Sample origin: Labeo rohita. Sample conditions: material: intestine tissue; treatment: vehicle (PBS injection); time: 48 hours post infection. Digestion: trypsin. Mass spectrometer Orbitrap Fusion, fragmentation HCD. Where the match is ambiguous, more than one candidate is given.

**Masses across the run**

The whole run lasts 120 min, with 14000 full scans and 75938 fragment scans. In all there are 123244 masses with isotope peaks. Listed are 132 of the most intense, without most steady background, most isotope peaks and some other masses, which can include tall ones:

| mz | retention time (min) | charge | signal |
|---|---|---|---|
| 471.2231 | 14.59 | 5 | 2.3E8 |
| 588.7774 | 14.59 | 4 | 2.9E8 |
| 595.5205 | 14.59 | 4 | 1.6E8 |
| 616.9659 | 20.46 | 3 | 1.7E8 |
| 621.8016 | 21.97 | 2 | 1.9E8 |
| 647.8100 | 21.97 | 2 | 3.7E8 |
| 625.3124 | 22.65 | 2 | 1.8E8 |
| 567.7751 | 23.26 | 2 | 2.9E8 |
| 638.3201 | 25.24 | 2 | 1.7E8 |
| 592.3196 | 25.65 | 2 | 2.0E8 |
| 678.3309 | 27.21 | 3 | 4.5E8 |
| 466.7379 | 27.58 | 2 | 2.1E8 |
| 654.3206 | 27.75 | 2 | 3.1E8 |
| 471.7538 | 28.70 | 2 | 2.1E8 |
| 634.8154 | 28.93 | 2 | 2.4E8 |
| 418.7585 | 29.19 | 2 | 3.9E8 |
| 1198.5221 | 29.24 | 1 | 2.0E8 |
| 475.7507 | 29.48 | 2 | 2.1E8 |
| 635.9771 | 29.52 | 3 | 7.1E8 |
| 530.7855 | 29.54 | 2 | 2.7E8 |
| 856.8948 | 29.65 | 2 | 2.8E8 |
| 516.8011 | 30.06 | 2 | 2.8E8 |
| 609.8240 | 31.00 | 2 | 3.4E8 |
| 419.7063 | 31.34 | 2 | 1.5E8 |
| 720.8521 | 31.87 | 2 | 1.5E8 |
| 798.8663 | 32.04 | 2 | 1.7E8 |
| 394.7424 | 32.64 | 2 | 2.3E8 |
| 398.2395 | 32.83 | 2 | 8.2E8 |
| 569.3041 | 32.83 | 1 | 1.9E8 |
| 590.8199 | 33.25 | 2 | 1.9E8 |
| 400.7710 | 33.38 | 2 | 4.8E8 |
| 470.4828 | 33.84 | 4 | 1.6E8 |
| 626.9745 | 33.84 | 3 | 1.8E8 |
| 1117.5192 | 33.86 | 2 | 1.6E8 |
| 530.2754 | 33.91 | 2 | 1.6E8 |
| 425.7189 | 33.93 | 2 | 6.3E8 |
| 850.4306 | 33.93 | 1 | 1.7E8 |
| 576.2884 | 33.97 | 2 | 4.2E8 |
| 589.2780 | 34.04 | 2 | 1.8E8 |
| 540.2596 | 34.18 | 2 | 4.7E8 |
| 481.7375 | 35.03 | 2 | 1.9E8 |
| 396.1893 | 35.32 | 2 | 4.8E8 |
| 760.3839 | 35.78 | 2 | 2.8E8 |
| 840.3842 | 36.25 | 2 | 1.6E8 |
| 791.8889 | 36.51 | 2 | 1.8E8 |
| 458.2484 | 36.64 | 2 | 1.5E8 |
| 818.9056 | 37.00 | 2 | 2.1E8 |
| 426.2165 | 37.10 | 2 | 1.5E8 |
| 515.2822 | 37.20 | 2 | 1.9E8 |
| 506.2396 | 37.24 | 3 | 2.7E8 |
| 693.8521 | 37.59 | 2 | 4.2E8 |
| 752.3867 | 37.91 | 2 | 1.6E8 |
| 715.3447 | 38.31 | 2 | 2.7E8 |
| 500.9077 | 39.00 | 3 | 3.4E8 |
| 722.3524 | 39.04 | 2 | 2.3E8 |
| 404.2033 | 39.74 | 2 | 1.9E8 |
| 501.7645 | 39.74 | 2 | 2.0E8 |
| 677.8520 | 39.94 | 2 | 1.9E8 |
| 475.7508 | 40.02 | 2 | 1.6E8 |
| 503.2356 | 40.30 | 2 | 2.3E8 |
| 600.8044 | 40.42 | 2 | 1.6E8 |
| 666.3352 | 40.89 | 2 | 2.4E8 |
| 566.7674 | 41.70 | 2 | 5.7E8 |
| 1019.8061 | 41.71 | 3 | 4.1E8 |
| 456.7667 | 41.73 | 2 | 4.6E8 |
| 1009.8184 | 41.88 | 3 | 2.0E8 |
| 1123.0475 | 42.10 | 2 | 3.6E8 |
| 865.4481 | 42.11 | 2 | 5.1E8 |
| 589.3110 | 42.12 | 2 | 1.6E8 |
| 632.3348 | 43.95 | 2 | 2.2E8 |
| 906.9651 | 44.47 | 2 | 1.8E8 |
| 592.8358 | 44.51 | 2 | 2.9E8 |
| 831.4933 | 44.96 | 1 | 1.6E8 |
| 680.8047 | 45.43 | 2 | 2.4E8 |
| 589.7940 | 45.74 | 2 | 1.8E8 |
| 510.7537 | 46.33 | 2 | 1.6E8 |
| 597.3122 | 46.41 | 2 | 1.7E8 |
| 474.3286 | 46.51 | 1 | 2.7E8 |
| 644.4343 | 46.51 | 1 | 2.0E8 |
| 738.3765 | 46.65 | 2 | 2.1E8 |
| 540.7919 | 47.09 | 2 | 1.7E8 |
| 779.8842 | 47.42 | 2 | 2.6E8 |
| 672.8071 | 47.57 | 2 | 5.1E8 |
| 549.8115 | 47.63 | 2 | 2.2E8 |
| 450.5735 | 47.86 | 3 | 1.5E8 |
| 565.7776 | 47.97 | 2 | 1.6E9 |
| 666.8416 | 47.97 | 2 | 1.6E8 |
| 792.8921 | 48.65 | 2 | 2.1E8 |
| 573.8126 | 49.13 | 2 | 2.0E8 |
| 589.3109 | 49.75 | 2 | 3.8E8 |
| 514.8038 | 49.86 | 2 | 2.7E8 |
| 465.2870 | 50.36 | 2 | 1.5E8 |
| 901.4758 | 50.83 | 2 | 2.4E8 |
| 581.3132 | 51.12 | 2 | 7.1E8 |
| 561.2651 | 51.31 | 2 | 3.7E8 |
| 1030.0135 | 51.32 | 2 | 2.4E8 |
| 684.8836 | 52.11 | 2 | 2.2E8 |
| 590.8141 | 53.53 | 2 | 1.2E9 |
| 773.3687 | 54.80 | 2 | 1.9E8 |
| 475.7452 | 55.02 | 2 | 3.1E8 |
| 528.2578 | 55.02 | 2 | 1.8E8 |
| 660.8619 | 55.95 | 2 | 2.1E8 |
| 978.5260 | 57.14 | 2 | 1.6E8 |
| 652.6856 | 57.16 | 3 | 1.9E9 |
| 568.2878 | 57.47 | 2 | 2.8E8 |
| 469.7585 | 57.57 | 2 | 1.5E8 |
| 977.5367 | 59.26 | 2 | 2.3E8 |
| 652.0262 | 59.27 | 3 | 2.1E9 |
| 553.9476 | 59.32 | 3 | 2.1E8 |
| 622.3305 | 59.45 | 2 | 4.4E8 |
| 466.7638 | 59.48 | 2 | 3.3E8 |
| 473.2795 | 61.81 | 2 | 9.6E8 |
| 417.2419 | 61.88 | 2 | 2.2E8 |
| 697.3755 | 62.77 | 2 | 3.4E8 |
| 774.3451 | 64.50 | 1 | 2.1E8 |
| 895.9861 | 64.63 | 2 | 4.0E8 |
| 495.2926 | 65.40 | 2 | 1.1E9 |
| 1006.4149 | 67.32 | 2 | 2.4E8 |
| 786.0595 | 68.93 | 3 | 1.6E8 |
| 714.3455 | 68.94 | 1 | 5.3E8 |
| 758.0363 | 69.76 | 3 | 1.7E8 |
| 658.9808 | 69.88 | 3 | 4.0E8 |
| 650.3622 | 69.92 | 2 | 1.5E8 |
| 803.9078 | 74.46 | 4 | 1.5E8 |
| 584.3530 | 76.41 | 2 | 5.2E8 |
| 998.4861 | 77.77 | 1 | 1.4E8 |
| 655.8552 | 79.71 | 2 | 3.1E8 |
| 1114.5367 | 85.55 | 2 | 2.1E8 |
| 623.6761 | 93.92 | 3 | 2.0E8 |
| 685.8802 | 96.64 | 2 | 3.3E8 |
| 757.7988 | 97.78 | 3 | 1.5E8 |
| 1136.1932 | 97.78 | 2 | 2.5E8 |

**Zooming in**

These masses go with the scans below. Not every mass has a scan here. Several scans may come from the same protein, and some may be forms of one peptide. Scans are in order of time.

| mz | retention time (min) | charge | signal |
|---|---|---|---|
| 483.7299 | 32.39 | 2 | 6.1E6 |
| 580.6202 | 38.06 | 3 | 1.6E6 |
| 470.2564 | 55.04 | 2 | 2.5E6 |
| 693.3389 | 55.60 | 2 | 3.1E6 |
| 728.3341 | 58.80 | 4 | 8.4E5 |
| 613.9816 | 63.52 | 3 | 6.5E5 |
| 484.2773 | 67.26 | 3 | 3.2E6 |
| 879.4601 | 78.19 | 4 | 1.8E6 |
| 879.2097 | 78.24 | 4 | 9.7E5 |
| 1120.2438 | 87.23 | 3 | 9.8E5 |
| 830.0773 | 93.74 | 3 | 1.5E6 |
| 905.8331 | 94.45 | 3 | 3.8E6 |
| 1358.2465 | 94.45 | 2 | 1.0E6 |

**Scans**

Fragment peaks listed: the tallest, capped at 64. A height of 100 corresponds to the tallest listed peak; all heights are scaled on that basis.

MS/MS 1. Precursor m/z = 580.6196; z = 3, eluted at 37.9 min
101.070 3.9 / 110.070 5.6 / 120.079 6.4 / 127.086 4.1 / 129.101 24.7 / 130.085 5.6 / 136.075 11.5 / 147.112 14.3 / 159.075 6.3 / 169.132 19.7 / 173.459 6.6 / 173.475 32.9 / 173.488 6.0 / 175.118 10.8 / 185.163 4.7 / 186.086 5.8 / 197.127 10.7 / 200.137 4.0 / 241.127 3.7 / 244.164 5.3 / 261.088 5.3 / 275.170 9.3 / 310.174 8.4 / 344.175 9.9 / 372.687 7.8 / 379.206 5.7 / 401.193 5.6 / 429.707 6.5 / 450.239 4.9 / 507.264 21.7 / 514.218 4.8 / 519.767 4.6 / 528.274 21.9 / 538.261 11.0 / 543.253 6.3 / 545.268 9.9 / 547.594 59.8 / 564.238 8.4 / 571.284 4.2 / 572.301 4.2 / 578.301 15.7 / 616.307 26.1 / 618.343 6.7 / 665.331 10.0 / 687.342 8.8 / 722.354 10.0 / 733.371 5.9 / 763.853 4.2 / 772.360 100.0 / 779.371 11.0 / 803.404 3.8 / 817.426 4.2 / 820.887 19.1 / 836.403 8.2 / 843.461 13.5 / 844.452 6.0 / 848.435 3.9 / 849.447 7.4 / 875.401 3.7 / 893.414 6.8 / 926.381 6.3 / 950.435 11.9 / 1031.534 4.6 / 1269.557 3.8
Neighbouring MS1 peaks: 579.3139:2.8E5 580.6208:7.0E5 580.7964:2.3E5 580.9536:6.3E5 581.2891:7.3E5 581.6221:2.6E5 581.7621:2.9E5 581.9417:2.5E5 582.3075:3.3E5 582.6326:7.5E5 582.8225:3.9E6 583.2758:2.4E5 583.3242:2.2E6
Possible identities:
#1 VPPERDSPEDTLEGAK (prob. 0.90)
Source protein: Carotenoid-cleaving dioxygenase, mitochondrial (H4Q32_002964, A0ABQ8MPE0)
Matched peaks:
129.101	y1-18
130.085	y1-17
147.112	y1
169.132	a2
197.127	b2
200.137	y2-18
275.170	y3
547.594	y15^3
618.343	y6
733.371	y7
763.853	y14-17^2
772.360	y14^2
820.887	y15^2

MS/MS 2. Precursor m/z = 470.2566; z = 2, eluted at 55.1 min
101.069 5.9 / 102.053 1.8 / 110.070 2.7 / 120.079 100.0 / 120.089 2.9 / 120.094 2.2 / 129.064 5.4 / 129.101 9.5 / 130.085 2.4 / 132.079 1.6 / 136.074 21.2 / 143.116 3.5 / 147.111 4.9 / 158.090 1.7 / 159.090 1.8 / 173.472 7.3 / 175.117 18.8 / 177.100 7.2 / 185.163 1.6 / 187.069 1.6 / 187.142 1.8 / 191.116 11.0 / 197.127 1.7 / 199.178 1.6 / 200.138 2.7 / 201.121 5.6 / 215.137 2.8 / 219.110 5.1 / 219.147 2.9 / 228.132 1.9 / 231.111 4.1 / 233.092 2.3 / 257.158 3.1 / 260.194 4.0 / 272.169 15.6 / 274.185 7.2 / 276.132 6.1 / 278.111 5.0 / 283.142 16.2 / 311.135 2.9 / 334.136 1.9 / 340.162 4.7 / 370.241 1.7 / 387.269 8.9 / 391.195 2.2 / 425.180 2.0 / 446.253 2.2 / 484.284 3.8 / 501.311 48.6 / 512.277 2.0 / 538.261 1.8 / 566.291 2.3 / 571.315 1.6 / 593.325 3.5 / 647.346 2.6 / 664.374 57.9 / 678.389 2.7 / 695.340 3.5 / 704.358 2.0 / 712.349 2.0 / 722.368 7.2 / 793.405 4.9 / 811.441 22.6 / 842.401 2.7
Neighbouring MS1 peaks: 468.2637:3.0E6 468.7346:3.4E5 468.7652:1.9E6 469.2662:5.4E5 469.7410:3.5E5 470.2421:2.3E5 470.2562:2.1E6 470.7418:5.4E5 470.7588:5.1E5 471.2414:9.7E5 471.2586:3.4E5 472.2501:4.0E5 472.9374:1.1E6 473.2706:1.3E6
Possible identities:
#1 GAFYNIVR (prob. 0.99)
Source protein: Carotenoid-cleaving dioxygenase, mitochondrial (H4Q32_002964, A0ABQ8MPE0)
Matched peaks:
101.069	a2
120.079	imm. F
129.064	b2
136.074	imm. Y
158.090	y1-17
175.117	y1
191.116	int(AF-28)
200.138	int(NI-28)
219.110	int(AF)
228.132	int(NI)
257.158	y2-17
274.185	y2
276.132	b3
278.111	int(YN)
283.142	int(FY-28)
311.135	int(FY)
370.241	y3-17
387.269	y3
391.195	int(YNI)
425.180	int(FYN)
484.284	y4-17
501.311	y4
538.261	int(FYNI)
647.346	y5-17
664.374	y5
811.441	y6

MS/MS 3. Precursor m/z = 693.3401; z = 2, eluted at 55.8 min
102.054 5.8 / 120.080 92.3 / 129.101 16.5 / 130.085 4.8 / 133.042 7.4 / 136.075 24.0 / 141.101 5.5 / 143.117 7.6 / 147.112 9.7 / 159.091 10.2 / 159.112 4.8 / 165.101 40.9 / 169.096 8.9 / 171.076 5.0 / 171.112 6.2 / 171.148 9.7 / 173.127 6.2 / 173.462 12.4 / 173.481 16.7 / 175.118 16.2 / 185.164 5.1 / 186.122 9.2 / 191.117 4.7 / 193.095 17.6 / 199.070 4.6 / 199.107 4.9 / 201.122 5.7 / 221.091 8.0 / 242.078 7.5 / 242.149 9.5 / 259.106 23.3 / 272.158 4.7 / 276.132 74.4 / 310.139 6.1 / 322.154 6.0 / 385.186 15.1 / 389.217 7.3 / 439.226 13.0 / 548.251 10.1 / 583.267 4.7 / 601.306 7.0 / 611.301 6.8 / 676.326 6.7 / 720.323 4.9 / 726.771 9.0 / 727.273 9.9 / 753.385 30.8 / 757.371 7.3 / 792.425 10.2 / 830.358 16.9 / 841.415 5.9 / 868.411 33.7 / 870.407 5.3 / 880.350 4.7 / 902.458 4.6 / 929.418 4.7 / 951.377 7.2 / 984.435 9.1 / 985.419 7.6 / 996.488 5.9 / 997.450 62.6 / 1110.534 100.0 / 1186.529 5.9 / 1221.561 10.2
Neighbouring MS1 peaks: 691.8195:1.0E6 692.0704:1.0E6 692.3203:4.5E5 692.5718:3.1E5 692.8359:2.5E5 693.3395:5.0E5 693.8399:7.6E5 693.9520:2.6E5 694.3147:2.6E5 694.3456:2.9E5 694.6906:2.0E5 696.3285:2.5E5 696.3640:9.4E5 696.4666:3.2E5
Possible identities:
#1 FQIEDSQVTYR (prob. 0.99)
Source protein: Carotenoid-cleaving dioxygenase, mitochondrial (H4Q32_002964, A0ABQ8MPE0)
Matched peaks:
102.054	imm. E
120.080	imm. F
136.075	imm. Y
173.127	int(VT-28)
175.118	y1
201.122	int(VT)
242.149	int(QI)
259.106	b2-17
276.132	b2
389.217	b3
439.226	y3
720.323	b6
753.385	y6
830.358	b7-18
868.411	y7
997.450	y8
1110.534	y9
1221.561	y10-17

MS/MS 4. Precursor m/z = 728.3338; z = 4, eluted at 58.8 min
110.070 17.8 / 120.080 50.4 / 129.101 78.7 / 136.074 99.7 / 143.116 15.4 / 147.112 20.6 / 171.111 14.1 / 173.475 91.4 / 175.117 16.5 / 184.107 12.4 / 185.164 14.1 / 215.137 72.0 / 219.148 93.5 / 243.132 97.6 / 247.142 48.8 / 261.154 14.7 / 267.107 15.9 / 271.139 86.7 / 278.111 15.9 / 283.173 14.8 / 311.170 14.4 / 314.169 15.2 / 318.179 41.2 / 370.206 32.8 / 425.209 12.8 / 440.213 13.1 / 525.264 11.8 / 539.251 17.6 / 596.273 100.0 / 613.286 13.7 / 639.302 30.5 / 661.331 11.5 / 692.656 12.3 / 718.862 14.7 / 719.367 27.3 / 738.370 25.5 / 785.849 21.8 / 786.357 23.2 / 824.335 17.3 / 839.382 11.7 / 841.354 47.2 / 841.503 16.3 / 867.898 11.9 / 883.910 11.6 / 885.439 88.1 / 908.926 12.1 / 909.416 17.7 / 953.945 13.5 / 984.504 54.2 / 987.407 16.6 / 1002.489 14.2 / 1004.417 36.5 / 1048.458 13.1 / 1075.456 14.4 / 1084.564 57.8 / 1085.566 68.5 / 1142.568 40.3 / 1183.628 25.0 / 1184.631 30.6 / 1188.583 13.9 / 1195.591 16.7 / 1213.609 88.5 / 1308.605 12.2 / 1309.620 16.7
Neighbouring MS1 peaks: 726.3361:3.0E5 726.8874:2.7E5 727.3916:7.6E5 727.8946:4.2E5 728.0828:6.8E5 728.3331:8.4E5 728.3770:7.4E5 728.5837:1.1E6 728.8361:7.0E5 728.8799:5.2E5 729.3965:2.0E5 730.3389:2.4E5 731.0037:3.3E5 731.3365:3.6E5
Possible identities:
#1 FVAVNGATAHPHFDPDGTAYNMGNSYR selected as M+1 (prob. 0.60)
#2 FVAVN[+0.9840]GATAHPHFDPDGTAYNMGNSYR (prob. 0.30)
Deamidation and a 13C precursor both add about 1 Da.
Source protein: Carotenoid-cleaving dioxygenase, mitochondrial (H4Q32_002964, A0ABQ8MPE0)
Matched peaks (best match):
110.070	imm. H
120.080	imm. F
136.074	imm. Y
175.117	y1
219.148	a2
247.142	b2
271.139	int(VNG)
318.179	b3
425.209	y3
539.251	y4
596.273	y5
824.335	y7-17
841.354	y7
908.926	b18-18^2
909.416	b18-17^2
1004.417	y8
1075.456	y9

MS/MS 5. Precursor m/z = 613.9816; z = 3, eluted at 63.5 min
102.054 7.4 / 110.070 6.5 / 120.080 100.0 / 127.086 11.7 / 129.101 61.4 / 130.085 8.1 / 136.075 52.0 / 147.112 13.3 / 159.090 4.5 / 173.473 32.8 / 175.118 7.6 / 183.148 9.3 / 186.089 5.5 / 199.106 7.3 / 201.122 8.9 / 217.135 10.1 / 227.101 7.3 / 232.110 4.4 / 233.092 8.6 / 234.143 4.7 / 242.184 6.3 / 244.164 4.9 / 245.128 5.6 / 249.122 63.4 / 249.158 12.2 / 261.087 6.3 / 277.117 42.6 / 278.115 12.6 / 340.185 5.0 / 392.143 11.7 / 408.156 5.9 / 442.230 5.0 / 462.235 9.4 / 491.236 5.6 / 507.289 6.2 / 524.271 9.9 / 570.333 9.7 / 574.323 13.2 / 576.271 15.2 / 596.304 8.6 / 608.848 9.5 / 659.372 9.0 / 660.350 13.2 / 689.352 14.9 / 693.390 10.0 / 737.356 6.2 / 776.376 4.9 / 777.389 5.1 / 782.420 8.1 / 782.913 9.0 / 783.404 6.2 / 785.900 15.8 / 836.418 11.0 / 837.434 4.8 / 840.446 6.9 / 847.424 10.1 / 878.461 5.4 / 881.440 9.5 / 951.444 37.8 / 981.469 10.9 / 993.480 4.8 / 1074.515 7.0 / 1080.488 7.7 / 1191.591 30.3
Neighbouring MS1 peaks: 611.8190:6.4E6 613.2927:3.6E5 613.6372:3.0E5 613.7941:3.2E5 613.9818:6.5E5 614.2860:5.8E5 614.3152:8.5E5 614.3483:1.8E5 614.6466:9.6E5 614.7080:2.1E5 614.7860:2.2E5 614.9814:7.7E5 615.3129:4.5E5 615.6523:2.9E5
Possible identities:
#1 FEMIKPTDNASVNFVK (prob. 0.99)
Source protein: Carotenoid-cleaving dioxygenase, mitochondrial (H4Q32_002964, A0ABQ8MPE0)
Matched peaks:
102.054	imm. E
120.080	imm. F
129.101	y1-18
130.085	y1-17
147.112	y1
249.122	a2
277.117	b2
408.156	b3
442.230	int(KPTD)
507.289	y4
596.304	y11^2
660.350	y12^2
693.390	y6
782.420	y14^2
847.424	b7
878.461	y8
993.480	y9
1191.591	y11

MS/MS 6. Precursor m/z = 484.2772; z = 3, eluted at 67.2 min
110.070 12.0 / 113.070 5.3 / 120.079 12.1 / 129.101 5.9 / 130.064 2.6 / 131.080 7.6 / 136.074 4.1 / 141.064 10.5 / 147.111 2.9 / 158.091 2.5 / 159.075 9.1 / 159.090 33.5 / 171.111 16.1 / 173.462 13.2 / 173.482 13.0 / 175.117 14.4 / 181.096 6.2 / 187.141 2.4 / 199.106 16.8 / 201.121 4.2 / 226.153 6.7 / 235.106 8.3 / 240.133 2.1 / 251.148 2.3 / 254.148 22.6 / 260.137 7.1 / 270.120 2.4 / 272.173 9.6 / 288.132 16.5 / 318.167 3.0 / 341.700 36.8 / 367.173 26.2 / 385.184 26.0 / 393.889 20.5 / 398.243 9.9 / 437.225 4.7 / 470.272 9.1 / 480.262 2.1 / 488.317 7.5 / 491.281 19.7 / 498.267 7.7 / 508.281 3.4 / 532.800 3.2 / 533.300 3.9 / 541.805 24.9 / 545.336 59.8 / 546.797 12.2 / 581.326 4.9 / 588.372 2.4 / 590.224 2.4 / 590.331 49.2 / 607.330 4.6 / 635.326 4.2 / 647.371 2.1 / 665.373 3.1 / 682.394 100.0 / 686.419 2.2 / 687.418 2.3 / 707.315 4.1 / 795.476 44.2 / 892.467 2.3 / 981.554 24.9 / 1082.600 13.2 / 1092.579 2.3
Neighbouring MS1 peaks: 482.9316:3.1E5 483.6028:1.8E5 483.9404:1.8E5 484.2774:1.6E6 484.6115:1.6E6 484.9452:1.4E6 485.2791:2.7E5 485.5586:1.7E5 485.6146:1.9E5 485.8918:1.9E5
Possible identities:
#1 GTIPTWIHGSLLR (prob. 0.99)
Source protein: Carotenoid-cleaving dioxygenase, mitochondrial (H4Q32_002964, A0ABQ8MPE0)
Matched peaks:
110.070	imm. H
131.080	a2
141.064	b2-18
158.091	y1-17
159.075	b2
159.090	imm. W
171.111	int(PT-28)
175.117	y1
181.096	int(PT-18)
199.106	int(PT)
201.121	int(SL)
251.148	int(IH)
254.148	b3-18
260.137	int(TW-28)
270.120	int(TW-18)
288.132	int(TW)
341.700	y6^2
367.173	int(PTW-18)
385.184	int(PTW)
393.889	y10^3
398.243	y7^2
437.225	int(WIH)
488.317	y4
491.281	y8^2
498.267	int(IPTW)
532.800	y9-18^2
533.300	y9-18^2+i
541.805	y9^2
545.336	y5
581.326	y10-18^2
590.331	y10^2
635.326	int(PTWIH)
665.373	y6-17
682.394	y6
795.476	y7
981.554	y8
1082.600	y9

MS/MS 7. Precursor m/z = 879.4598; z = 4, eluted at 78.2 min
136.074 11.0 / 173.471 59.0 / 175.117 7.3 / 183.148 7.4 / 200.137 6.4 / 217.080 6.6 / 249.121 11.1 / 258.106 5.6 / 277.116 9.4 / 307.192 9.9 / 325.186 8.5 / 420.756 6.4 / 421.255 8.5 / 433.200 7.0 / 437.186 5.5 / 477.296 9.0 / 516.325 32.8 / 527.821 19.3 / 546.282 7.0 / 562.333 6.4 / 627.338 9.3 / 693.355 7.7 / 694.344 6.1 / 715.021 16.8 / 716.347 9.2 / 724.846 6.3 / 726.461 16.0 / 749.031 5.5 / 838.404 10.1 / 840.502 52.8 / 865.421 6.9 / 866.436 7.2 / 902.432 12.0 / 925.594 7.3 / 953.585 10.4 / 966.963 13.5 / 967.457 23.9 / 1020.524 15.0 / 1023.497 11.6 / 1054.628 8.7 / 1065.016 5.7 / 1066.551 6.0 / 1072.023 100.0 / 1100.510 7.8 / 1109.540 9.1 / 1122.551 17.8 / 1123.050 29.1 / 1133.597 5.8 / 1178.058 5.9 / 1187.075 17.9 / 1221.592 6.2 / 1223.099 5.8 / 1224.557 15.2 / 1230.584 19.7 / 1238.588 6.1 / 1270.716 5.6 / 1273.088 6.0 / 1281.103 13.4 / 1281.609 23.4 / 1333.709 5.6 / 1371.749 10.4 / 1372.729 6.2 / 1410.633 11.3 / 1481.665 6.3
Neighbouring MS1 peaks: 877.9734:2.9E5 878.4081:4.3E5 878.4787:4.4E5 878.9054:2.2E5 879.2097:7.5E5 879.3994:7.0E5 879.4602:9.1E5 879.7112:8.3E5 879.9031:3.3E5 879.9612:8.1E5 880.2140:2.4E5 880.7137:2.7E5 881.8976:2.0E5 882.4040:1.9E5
Possible identities:
#1 RFVLPLNITSETPLEQNLNTRPDSTATAVC[+57.0215]R selected as M+1 (prob. 0.99)
Source protein: Carotenoid-cleaving dioxygenase, mitochondrial (H4Q32_002964, A0ABQ8MPE0)
Matched peaks:
175.117	y1
217.080	int(SE)
258.106	int(EQ)
307.192	b5^2
325.186	int(PLN)
420.756	b7^2
421.255	b7^2+i
477.296	b8^2
516.325	b4
527.821	b9^2
562.333	b10-18^2
627.338	b11-17^2
715.021	y19^3
724.846	y13^2
726.461	b6
838.404	y15^2
840.502	b7
865.421	y8
902.432	y16^2
925.594	a8
953.585	b8
966.963	y17^2
967.457	y17^2+i
1023.497	y18^2
1054.628	b9
1072.023	y19^2
1122.551	y20^2
1123.050	y20^2+i
1178.058	y21-18^2
1187.075	y21^2
1221.592	y22-18^2
1230.584	y22^2
1270.716	b11
1281.103	y23^2
1281.609	y23^2+i
1371.749	b12

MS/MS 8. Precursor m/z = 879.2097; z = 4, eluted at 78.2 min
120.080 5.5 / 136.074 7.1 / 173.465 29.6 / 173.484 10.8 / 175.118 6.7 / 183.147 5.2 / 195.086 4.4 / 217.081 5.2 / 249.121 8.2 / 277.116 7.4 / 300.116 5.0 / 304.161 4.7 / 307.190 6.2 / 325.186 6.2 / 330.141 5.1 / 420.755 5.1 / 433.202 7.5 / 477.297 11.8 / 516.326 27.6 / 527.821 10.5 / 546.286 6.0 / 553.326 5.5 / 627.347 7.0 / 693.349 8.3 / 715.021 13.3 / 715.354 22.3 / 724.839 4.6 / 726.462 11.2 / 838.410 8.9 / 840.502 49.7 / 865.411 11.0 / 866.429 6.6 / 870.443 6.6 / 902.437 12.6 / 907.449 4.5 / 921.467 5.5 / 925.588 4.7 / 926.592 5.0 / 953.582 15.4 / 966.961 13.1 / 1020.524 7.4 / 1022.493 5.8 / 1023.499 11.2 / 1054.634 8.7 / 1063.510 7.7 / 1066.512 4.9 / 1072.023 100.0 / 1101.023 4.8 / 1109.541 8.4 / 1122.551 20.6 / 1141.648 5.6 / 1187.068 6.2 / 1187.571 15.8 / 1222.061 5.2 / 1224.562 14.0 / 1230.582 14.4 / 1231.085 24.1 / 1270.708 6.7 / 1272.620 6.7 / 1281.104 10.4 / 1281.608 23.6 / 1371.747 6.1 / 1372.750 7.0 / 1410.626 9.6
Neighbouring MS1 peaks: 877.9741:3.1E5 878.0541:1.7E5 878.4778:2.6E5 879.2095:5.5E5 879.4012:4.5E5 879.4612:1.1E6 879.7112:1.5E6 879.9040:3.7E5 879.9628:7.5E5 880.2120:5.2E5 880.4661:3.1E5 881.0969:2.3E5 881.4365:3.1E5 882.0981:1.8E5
Possible identities:
#1 RFVLPLNITSETPLEQNLNTRPDSTATAVC[+57.0215]R (prob. 0.99)
Source protein: Carotenoid-cleaving dioxygenase, mitochondrial (H4Q32_002964, A0ABQ8MPE0)
Matched peaks:
120.080	imm. F
175.118	y1
217.081	int(SE)
300.116	int(PDS)
307.190	b5^2
325.186	int(PLN)
420.755	b7^2
477.297	b8^2
516.326	b4
527.821	b9^2
627.347	b11-17^2
715.021	y19^3
715.354	y19^3+i
724.839	y13^2
726.462	b6
838.410	y15^2
840.502	b7
865.411	y8
902.437	y16^2
925.588	a8
926.592	a8+i
953.582	b8
966.961	y17^2
1023.499	y18^2
1054.634	b9
1063.510	y19-17^2
1072.023	y19^2
1122.551	y20^2
1187.068	y21^2
1187.571	y21^2+i
1222.061	y22-17^2
1230.582	y22^2
1231.085	y22^2+i
1270.708	b11
1281.104	y23^2
1281.608	y23^2+i
1371.747	b12
1372.750	b12+i
Another precursor seems to contribute: EFAGEDTSDLFLEER [z=2] - b2 277.116, y2 304.161, y3 433.202, y4 546.286, y5 693.349, y7 921.467, y9 1109.541, y10 1224.562, y12 1410.626

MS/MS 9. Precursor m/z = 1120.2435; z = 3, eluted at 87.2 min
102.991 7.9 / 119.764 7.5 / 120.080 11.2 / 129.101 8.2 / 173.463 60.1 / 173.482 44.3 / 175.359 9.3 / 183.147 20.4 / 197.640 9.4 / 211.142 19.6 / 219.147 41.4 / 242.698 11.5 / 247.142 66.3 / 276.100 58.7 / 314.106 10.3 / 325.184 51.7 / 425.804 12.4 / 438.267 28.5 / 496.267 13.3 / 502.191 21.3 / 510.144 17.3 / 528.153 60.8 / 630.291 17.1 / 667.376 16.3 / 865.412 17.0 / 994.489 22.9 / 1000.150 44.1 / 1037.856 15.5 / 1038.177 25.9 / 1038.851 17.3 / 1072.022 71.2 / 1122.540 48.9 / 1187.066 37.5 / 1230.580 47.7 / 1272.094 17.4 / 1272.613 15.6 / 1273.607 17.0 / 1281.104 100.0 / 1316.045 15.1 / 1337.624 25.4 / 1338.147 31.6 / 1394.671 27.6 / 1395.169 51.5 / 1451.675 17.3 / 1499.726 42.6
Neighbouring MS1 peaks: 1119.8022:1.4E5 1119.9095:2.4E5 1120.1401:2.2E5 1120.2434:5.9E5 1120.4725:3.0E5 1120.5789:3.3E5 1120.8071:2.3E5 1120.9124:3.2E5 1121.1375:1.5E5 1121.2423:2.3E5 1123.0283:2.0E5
Possible identities:
#1 FVLPLNITSETPLEQNLNTRPDSTATAVC[+57.0215]R selected as M+1 (prob. 0.90)
Source protein: Carotenoid-cleaving dioxygenase, mitochondrial (H4Q32_002964, A0ABQ8MPE0)
Matched peaks:
120.080	imm. F
183.147	int(LP-28)
211.142	int(LP)
219.147	a2
247.142	b2
325.184	int(PLN)
438.267	int(LPLN)
667.376	b6-17
865.412	y8
1037.856	y28^3
1072.022	y19^2
1122.540	y20^2
1187.066	y21^2
1230.580	y22^2
1272.094	y23-18^2
1281.104	y23^2
1394.671	y25^2
1395.169	y25^2+i
1499.726	y27^2

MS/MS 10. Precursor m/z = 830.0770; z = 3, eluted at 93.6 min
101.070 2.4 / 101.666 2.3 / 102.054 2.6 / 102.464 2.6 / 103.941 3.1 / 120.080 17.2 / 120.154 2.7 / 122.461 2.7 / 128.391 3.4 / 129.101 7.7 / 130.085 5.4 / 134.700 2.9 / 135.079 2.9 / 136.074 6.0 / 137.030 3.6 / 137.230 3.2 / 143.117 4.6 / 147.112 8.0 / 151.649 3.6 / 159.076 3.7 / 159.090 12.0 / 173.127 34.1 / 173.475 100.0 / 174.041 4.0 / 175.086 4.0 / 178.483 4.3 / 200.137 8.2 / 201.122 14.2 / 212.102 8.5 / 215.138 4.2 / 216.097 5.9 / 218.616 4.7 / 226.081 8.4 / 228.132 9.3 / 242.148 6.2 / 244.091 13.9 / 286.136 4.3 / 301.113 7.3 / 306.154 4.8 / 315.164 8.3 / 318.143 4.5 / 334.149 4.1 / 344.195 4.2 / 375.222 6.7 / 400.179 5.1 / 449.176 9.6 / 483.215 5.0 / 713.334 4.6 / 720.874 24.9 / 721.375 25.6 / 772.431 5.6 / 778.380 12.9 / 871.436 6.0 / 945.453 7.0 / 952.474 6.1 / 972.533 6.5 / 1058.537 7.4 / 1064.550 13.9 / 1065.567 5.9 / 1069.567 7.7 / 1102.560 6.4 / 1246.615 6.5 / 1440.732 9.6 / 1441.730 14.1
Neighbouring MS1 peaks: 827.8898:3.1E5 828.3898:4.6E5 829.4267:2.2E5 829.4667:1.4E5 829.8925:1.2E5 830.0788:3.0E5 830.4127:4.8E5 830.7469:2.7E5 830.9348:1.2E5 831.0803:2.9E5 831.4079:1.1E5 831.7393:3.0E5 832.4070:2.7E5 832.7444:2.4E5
Possible identities:
#1 SLNEGVFWDPNQETVFHLIDK (prob. 0.90)
Source protein: Carotenoid-cleaving dioxygenase, mitochondrial (H4Q32_002964, A0ABQ8MPE0)
Matched peaks:
101.070	imm. Q
102.054	imm. E
120.080	imm. F
129.101	y1-18
130.085	y1-17
147.112	y1
159.090	imm. W
173.127	a2
201.122	b2
286.136	int(EGV)
301.113	int(NEG)
315.164	b3
375.222	y3
400.179	int(NEGV)
449.176	int(FWD)
483.215	b5-18
720.874	y12^2
721.375	y12^2+i
772.431	y6
778.380	y13^2
871.436	y14^2
972.533	y8
1440.732	y12
1441.730	y12+i

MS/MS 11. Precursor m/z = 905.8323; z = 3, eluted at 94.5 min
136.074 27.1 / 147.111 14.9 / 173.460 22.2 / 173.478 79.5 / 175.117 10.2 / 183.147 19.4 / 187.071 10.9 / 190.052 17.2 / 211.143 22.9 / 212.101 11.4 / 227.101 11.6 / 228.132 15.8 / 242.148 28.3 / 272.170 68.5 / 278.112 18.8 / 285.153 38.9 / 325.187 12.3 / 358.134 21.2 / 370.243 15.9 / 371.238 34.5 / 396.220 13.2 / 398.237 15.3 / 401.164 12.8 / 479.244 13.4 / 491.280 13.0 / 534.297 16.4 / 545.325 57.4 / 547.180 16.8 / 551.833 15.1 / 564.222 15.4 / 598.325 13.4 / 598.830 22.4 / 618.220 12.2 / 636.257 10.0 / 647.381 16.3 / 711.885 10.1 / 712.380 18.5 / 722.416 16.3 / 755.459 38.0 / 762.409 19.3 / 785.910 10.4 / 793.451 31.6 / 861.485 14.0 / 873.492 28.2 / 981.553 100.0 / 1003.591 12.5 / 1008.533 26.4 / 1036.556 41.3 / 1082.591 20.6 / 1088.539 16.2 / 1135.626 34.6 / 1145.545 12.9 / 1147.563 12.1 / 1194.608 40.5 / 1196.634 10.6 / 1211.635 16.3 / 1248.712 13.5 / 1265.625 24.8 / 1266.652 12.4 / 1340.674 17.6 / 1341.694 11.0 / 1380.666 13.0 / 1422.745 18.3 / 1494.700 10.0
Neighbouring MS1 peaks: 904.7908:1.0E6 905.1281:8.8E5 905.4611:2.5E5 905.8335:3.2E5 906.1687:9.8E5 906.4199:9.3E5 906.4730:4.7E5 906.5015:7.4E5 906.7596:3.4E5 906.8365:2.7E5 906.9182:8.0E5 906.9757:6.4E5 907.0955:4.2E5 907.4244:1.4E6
Possible identities:
#1 VQGLPNIAPLVSSVEETPEPIPTTVK (prob. 0.99)
Source protein: Carotenoid-cleaving dioxygenase, mitochondrial (H4Q32_002964, A0ABQ8MPE0)
Matched peaks:
147.111	y1
228.132	b2
285.153	b3
370.243	a4
396.220	int(QGLP)
398.237	b4
491.280	y9^2
545.325	y5
722.416	b7
755.459	y7
793.451	b8
981.553	y9
1003.591	b10
1082.591	y10
1194.608	y11-17
1211.635	y11
1340.674	y12

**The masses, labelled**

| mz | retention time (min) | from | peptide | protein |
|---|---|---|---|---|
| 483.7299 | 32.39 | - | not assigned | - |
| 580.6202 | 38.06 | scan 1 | VPPERDSPEDTLEGAK | Carotenoid-cleaving dioxygenase, mitochondrial (A0ABQ8MPE0) |
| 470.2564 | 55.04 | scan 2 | GAFYNIVR | Carotenoid-cleaving dioxygenase, mitochondrial (A0ABQ8MPE0) |
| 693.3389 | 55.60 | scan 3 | FQIEDSQVTYR | Carotenoid-cleaving dioxygenase, mitochondrial (A0ABQ8MPE0) |
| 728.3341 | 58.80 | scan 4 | FVAVNGATAHPHFDPDGTAYNMGNSYR selected as M+1 (uncertain) | Carotenoid-cleaving dioxygenase, mitochondrial (A0ABQ8MPE0) |
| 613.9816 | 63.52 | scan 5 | FEMIKPTDNASVNFVK | Carotenoid-cleaving dioxygenase, mitochondrial (A0ABQ8MPE0) |
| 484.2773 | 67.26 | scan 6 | GTIPTWIHGSLLR | Carotenoid-cleaving dioxygenase, mitochondrial (A0ABQ8MPE0) |
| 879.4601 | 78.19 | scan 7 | RFVLPLNITSETPLEQNLNTRPDSTATAVC[+57.0215]R selected as M+1 | Carotenoid-cleaving dioxygenase, mitochondrial (A0ABQ8MPE0) |
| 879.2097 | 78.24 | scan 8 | RFVLPLNITSETPLEQNLNTRPDSTATAVC[+57.0215]R | Carotenoid-cleaving dioxygenase, mitochondrial (A0ABQ8MPE0) |
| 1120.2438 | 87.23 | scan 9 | FVLPLNITSETPLEQNLNTRPDSTATAVC[+57.0215]R selected as M+1 | Carotenoid-cleaving dioxygenase, mitochondrial (A0ABQ8MPE0) |
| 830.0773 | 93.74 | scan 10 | SLNEGVFWDPNQETVFHLIDK | Carotenoid-cleaving dioxygenase, mitochondrial (A0ABQ8MPE0) |
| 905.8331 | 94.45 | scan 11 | VQGLPNIAPLVSSVEETPEPIPTTVK | Carotenoid-cleaving dioxygenase, mitochondrial (A0ABQ8MPE0) |
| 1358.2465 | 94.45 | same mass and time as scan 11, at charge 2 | VQGLPNIAPLVSSVEETPEPIPTTVK | Carotenoid-cleaving dioxygenase, mitochondrial (A0ABQ8MPE0) |

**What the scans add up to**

- Scans 1, 2, 3, 4, 5, 6, 7, 8, 9, 10 and 11: 10 peptides of Carotenoid-cleaving dioxygenase, mitochondrial (H4Q32_002964, A0ABQ8MPE0). These scans cover residues 198-236, 262-272, 315-330, 363-389, 392-415, 464-484 and 556-586 of its 726 residues.